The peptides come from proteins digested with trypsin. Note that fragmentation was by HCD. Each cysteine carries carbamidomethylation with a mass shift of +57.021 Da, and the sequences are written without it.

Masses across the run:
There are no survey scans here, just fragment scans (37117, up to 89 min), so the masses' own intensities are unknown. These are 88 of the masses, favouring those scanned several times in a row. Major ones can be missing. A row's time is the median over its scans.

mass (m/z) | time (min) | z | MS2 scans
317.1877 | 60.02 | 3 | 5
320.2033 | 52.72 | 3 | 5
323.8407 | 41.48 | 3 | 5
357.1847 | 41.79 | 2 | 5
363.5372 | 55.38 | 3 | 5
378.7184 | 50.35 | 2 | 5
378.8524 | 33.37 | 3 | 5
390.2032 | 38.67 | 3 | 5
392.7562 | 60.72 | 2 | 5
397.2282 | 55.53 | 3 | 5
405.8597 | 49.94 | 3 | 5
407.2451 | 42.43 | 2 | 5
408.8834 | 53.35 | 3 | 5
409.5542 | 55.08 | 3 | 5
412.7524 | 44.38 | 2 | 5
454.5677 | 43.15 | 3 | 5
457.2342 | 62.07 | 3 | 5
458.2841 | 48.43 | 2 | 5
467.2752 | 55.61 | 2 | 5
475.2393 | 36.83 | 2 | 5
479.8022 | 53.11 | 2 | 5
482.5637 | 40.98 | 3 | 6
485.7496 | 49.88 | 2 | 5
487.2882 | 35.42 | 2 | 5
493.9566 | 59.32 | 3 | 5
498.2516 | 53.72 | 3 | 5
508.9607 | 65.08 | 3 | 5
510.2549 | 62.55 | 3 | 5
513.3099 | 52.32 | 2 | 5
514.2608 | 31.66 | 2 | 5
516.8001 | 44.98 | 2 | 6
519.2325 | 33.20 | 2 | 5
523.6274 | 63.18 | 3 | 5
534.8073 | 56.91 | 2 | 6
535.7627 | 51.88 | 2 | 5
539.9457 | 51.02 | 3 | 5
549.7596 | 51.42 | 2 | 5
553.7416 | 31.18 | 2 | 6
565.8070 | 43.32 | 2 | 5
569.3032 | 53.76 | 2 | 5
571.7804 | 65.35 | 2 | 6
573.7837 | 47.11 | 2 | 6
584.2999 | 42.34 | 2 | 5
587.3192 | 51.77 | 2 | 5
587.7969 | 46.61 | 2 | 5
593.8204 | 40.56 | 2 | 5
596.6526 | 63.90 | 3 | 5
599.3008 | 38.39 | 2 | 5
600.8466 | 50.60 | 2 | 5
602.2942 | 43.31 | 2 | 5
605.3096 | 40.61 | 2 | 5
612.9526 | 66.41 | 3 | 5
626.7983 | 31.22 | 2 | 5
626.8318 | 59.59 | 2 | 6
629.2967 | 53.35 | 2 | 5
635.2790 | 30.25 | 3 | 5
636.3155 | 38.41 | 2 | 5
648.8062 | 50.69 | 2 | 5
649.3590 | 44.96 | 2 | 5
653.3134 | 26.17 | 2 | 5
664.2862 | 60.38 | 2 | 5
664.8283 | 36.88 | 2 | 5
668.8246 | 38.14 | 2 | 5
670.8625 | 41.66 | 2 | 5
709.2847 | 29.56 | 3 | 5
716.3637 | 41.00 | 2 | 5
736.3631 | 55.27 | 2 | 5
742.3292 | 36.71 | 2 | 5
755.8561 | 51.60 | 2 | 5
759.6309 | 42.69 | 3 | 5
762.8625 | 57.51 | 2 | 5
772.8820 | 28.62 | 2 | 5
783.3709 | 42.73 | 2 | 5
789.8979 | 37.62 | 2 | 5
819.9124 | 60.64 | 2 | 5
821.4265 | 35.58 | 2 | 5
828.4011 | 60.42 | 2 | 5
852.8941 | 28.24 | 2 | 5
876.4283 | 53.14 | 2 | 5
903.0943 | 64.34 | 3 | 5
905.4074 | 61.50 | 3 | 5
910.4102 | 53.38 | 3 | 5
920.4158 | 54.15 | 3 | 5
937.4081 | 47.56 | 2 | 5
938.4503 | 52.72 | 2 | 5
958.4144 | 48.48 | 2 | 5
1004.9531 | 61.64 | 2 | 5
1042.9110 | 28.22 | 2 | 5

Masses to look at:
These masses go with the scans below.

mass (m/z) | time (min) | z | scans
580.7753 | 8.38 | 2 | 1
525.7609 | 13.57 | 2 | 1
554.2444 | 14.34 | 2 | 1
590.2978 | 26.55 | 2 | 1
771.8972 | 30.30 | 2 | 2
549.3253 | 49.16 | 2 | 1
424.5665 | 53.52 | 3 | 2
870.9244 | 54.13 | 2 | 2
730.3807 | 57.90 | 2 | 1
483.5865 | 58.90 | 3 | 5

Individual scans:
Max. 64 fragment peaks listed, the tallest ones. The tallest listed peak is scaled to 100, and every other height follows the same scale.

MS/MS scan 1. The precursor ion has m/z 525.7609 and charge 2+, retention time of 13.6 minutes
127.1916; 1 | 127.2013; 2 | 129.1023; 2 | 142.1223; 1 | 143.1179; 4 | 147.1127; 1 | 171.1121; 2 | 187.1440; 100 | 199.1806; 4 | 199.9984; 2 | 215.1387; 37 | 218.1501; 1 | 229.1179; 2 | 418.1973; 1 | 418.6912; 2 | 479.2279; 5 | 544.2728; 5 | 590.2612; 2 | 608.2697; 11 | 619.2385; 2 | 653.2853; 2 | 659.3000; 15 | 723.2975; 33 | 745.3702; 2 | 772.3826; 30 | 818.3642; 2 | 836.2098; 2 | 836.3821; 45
Proposed peptide: TLIDENM[Oxidation]AK (prob. 99%)
Annotation:
y1-H2O 129.1023
y1 147.1127
a2 187.1440
b2 215.1387
y2 218.1501
internal ID 229.1179
y7++ 418.6912
y4 479.2279
y5-CH4SO 544.2728
y5-H2O 590.2612
y5 608.2697
y6-CH4SO 659.3000
y6 723.2975
y7-CH4SO 772.3826
y7-H2O 818.3642
y7 836.3821

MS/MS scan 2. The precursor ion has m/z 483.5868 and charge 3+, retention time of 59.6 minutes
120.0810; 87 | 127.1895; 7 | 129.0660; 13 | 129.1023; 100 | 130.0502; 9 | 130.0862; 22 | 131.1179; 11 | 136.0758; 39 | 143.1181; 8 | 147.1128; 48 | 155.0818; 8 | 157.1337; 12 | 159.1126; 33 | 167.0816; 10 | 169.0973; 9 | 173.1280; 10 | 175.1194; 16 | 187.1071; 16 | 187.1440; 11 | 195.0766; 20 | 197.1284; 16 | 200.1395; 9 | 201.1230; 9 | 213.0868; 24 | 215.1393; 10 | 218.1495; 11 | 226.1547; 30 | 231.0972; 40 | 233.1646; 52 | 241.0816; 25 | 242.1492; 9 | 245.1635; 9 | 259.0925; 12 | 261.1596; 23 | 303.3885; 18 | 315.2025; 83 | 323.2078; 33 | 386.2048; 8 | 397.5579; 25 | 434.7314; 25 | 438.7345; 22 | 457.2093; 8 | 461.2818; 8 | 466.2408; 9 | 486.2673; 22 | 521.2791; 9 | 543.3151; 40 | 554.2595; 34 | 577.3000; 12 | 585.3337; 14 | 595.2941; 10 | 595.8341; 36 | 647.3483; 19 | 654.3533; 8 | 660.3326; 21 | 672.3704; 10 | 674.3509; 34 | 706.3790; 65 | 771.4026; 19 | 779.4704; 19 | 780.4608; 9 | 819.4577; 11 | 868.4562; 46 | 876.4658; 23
Proposed peptide: EEPPKPPPFDPAK (prob. 99%)
Annotation:
imm. F 120.0810
y1-H2O 129.1023
y1-NH3 130.0862
y1 147.1128
y2-H2O 200.1395
y2-NH3 201.1230
y2 218.1495
a2 231.0972
b2-H2O 241.0816
b2 259.0925
y3 315.2025
internal PPK 323.2078
y7++ 386.2048
y11+++ 397.5579
y8++ 434.7314
internal PPFD 457.2093
internal PPPFD 554.2595
y5 577.3000
y11++ 595.8341
b6-H2O 660.3326
y6 674.3509
y7 771.4026
y8 868.4562

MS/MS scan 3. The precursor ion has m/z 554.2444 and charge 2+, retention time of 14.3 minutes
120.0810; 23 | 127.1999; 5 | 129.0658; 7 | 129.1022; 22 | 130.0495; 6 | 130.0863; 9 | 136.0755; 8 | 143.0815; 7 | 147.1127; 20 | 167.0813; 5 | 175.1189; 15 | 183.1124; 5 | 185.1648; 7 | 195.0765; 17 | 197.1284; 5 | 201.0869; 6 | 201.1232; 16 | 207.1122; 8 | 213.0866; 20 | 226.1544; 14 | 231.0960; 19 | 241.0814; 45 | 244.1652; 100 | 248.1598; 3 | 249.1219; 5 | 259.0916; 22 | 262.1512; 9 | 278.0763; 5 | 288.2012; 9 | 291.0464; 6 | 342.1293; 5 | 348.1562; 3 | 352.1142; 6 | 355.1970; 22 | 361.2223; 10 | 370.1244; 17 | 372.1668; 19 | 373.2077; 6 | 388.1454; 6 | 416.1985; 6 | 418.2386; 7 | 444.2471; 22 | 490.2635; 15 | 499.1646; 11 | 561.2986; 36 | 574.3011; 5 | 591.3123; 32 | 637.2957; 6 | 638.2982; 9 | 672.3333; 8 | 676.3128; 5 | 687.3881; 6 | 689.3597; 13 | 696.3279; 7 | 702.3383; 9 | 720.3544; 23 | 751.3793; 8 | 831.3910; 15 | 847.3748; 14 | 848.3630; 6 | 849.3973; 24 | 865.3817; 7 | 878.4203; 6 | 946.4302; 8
Proposed peptide: EEEEFAEPK (prob. 99%)
Annotation:
imm. F 120.0810
y1-H2O 129.1022
y1-NH3 130.0863
y1 147.1127
internal AE 201.0869
y2-H2O 226.1544
a2 231.0960
b2-H2O 241.0814
y2 244.1652
b2 259.0916
internal EFA 348.1562
y3-H2O 355.1970
b3-H2O 370.1244
y3 373.2077
y7-H2O++ 416.1985
y4 444.2471
b4-H2O 499.1646
y5 591.3123
y6-H2O 702.3383
y6 720.3544
y7-H2O 831.3910
y7 849.3973

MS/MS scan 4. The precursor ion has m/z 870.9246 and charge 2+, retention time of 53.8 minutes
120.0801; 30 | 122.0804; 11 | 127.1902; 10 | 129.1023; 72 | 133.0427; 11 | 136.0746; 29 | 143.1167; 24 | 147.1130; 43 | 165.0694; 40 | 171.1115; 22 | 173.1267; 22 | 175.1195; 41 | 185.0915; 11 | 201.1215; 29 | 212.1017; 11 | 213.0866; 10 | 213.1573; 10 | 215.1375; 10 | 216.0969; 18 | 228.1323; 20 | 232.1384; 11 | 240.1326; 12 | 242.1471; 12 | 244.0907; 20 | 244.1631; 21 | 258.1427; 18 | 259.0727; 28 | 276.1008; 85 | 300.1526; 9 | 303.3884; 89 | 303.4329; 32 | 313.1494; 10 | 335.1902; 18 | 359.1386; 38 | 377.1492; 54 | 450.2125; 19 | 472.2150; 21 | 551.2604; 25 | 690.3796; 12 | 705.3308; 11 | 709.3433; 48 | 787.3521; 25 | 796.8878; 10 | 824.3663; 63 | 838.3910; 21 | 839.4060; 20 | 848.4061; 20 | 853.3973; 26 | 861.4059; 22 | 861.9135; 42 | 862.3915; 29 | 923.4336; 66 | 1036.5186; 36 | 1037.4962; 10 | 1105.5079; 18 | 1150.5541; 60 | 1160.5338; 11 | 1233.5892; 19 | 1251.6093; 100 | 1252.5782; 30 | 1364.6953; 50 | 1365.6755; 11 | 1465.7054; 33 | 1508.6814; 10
Proposed peptide: M[Oxidation]QTLTNLVDSATDTSK (prob. 99%)
Annotation:
y1-H2O 129.1023
y1 147.1130
b2-CH4SO 212.1017
internal TL 215.1375
internal TN 216.0969
b2-NH3 259.0727
b2 276.1008
b3-CH4SO 313.1494
y3 335.1902
b3-H2O 359.1386
b3 377.1492
y4 450.2125
b4-H2O 472.2150
y5 551.2604
b6 705.3308
y7 709.3433
y8 824.3663
p-H2O++ 861.9135
y9 923.4336
y10 1036.5186
y11 1150.5541
y12-H2O 1233.5892
y12 1251.6093
y13 1364.6953

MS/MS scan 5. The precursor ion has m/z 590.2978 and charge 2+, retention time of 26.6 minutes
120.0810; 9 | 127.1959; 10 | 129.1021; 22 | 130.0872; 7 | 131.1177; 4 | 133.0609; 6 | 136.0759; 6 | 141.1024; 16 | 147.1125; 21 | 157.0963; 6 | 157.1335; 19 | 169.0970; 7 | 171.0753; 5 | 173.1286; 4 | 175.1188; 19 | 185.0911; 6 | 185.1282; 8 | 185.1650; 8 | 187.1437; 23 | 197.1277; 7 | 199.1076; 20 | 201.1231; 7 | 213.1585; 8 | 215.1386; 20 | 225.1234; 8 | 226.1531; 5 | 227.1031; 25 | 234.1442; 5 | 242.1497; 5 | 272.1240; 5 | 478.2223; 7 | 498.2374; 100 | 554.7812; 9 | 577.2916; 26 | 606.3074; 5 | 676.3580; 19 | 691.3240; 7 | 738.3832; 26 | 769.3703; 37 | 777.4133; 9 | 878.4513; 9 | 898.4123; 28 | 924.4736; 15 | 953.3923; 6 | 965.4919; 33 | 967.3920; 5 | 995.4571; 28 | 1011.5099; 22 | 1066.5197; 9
Proposed peptide: LAPEYETAASK (prob. 99%)
Annotation:
y1-H2O 129.1021
y1-NH3 130.0872
imm. Y 136.0759
y1 147.1125
a2 157.1335
b2 185.1282
y2 234.1442
y9++ 498.2374
y6 606.3074
y7 769.3703
y8 898.4123
y9 995.4571

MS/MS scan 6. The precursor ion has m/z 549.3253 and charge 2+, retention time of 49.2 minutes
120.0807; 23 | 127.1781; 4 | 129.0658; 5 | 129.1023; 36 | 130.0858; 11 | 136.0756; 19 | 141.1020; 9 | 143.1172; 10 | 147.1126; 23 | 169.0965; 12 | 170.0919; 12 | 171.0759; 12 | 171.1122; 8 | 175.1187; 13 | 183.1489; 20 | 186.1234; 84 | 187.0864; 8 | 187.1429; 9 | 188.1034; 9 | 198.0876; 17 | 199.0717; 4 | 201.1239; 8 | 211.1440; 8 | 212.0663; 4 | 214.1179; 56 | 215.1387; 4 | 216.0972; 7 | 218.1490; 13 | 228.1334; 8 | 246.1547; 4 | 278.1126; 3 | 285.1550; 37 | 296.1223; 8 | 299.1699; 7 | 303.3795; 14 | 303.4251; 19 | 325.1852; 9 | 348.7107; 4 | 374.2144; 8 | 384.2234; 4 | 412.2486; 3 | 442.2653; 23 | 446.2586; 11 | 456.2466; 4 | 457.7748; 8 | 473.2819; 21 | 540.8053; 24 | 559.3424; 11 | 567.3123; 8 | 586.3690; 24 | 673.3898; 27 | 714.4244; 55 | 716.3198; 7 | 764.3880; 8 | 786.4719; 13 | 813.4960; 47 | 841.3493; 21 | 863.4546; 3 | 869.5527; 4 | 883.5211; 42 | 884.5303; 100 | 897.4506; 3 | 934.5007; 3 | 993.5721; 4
Proposed peptide: NVAVQIVQAR (prob. 99%)
Annotation:
internal VA-CO 143.1172
internal VA 171.1122
y1 175.1187
a2 186.1234
b2 214.1179
internal VQ 228.1334
y2 246.1547
b3 285.1550
internal AVQ 299.1699
y3 374.2144
b4 384.2234
y4 473.2819
p-NH3++ 540.8053
y5 586.3690
y6 714.4244
y7 813.4960
y8 884.5303

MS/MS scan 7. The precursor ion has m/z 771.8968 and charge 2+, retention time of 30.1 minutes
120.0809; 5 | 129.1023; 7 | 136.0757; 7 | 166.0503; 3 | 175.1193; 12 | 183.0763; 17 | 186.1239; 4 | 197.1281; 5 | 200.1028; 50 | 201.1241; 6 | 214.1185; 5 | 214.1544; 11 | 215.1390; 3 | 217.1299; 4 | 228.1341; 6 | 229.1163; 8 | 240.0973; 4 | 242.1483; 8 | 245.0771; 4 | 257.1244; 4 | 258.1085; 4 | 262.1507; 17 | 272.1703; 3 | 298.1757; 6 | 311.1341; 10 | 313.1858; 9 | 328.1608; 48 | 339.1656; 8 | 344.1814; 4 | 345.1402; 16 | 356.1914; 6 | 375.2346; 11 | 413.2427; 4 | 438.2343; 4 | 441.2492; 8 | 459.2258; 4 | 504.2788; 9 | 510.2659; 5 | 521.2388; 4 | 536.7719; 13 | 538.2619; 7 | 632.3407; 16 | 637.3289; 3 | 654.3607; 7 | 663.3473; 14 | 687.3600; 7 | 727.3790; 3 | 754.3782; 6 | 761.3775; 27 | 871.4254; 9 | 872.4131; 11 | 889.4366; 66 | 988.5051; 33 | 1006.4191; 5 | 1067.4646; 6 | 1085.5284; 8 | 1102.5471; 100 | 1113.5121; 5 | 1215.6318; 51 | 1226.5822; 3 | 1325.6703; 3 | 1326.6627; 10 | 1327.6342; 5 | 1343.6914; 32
Proposed peptide: AQQINVQEQEISR (prob. 99%)
Annotation:
y1 175.1193
b2-NH3 183.0763
internal NV-CO 186.1239
b2 200.1028
internal IS 201.1241
internal NV 214.1185
internal QI-CO 214.1544
internal IN 228.1341
internal QE-H2O 240.0973
internal QI 242.1483
internal QQ 257.1244
internal QE 258.1085
y2 262.1507
b3-NH3 311.1341
b3 328.1608
internal QIN 356.1914
y3 375.2346
b4 441.2492
y4 504.2788
b5-NH3 538.2619
y5 632.3407
b6-NH3 637.3289
b6 654.3607
y11-H2O++ 663.3473
y12-H2O++ 727.3790
y6 761.3775
y7-H2O 871.4254
y7-NH3 872.4131
y7 889.4366
y8 988.5051
y9-NH3 1085.5284
y9 1102.5471
y10 1215.6318
y11-H2O 1325.6703
y11-NH3 1326.6627
y11 1343.6914

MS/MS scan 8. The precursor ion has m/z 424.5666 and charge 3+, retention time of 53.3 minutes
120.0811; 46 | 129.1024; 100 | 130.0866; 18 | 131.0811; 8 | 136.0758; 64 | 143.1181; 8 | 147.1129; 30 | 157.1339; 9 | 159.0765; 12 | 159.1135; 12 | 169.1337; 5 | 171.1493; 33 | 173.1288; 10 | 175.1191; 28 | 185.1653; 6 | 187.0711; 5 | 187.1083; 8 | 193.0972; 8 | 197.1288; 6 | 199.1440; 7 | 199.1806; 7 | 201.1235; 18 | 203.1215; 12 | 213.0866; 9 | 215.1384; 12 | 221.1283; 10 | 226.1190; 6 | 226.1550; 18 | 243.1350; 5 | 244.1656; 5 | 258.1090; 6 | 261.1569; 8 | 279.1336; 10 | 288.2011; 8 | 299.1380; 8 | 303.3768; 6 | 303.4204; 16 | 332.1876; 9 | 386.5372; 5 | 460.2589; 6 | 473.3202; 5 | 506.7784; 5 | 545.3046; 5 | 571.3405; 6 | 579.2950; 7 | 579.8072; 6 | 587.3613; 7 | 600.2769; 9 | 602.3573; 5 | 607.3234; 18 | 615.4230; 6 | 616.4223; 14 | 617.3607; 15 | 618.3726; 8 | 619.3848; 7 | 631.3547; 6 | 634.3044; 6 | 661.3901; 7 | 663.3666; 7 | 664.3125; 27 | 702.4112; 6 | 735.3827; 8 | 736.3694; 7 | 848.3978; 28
Proposed peptide: VVPKPSPPYCK (prob. 90%)
Annotation:
y1-H2O 129.1024
y1-NH3 130.0866
imm. Y 136.0758
y1 147.1129
a2 171.1493
b2 199.1440
y5 664.3125
y7 848.3978

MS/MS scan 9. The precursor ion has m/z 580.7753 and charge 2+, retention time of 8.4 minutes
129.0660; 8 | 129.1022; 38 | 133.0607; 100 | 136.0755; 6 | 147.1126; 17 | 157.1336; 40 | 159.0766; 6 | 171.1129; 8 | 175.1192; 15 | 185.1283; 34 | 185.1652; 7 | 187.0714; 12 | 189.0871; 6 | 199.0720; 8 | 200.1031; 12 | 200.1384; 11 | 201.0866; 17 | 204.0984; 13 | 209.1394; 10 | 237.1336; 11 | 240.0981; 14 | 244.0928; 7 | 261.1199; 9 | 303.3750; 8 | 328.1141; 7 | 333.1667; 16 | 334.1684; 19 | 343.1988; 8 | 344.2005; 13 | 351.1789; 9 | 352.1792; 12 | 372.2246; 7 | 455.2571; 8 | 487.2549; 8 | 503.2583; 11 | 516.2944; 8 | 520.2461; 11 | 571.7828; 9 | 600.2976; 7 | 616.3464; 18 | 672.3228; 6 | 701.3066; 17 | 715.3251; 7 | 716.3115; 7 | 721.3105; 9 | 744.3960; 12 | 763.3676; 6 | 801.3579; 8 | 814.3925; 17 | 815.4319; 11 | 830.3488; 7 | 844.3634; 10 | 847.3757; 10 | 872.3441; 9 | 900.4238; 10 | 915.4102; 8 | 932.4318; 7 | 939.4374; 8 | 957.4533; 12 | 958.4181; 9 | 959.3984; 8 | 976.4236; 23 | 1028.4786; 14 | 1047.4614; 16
Proposed peptide: LAEDKDEVGAN (prob. 99%)
Annotation:
internal GA 129.0660
y1 133.0607
a2 157.1336
b2 185.1283
y2-NH3 187.0714
internal AE 201.0866
y2 204.0984
y3-NH3 244.0928
y3 261.1199
b6 672.3228
y7-NH3 715.3251
b7 801.3579
y8-NH3 830.3488
y8 847.3757
b8 900.4238
b9-H2O 939.4374
b9 957.4533
y9-H2O 958.4181
y9-NH3 959.3984
y9 976.4236
b10 1028.4786
y10 1047.4614

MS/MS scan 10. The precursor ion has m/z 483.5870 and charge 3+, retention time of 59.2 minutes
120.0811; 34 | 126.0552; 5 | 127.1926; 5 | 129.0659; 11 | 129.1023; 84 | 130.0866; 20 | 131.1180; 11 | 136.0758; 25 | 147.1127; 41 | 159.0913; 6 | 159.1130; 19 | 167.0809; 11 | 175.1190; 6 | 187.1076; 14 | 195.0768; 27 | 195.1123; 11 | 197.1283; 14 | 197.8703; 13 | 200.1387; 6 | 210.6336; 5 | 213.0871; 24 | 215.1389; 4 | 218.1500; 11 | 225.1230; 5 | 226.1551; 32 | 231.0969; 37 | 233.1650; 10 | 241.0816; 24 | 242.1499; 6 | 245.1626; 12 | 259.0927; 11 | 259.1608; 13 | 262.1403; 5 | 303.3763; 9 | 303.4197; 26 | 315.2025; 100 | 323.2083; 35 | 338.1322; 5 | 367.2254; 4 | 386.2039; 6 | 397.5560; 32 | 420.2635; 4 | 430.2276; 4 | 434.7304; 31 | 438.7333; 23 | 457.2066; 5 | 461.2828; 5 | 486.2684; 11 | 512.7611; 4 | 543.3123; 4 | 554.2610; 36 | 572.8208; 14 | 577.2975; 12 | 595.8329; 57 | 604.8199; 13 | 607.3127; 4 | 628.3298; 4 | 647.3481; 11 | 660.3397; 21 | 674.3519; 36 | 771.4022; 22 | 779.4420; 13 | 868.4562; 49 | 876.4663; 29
The same precursor as scan 2 and at about the same time. Shared peaks include scan 2's y5, y6, y7, y7++, y8, y8++, y11++ and y11+++.
Proposed peptide: EEPPKPPPFDPAK (prob. 99%)
Annotation:
imm. F 120.0811
y1-H2O 129.1023
y1-NH3 130.0866
y1 147.1127
internal PP 195.1123
y2-H2O 200.1387
internal DP 213.0871
y2 218.1500
internal PK 226.1551
a2 231.0969
b2-H2O 241.0816
b2 259.0927
y3 315.2025
internal PPK 323.2083
b3-H2O 338.1322
y7++ 386.2039
y11+++ 397.5560
internal PPKP 420.2635
y4 430.2276
y8++ 434.7304
internal PPFD 457.2066
internal PPPFD 554.2610
y5 577.2975
y11++ 595.8329
b6-H2O 660.3397
y6 674.3519
y7 771.4022
y8 868.4562

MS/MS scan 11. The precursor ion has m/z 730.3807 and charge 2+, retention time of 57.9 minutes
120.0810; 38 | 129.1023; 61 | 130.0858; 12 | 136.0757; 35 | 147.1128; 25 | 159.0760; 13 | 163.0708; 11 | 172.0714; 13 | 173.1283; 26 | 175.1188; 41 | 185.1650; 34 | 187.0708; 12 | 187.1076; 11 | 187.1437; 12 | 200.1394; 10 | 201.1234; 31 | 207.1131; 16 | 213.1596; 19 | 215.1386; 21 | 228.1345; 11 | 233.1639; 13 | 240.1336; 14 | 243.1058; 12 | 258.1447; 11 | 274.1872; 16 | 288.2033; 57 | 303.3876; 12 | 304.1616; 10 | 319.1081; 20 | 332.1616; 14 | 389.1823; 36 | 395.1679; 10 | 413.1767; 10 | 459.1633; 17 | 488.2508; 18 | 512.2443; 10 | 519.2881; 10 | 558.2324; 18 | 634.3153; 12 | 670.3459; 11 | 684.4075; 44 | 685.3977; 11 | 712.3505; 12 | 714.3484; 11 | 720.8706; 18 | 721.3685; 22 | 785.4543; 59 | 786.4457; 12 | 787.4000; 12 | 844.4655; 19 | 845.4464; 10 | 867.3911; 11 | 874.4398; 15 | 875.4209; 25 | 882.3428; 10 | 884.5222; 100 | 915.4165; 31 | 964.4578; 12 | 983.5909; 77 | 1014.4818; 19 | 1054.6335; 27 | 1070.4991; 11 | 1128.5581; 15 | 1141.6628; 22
Proposed peptide: GGGM[Oxidation]SAVVTPIADIR (prob. 99%)
Annotation:
b3 172.0714
y1 175.1188
internal SAV-H2O 240.1336
internal SAV 258.1447
y2 288.2033
b4 319.1081
b6-CH4SO 413.1767
b6-H2O 459.1633
b7-CH4SO 512.2443
b7-H2O 558.2324
y6 684.4075
y7 785.4543
y8 884.5222
y9 983.5909
y10 1054.6335
y11 1141.6628

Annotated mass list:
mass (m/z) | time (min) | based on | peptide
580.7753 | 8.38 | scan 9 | LAEDKDEVGAN
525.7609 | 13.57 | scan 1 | TLIDENM[Oxidation]AK
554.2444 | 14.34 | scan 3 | EEEEFAEPK
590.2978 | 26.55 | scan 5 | LAPEYETAASK
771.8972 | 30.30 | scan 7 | AQQINVQEQEISR
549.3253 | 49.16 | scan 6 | NVAVQIVQAR
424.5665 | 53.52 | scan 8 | VVPKPSPPYCK
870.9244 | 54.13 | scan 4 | M[Oxidation]QTLTNLVDSATDTSK
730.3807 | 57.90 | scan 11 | GGGM[Oxidation]SAVVTPIADIR
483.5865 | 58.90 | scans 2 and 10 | EEPPKPPPFDPAK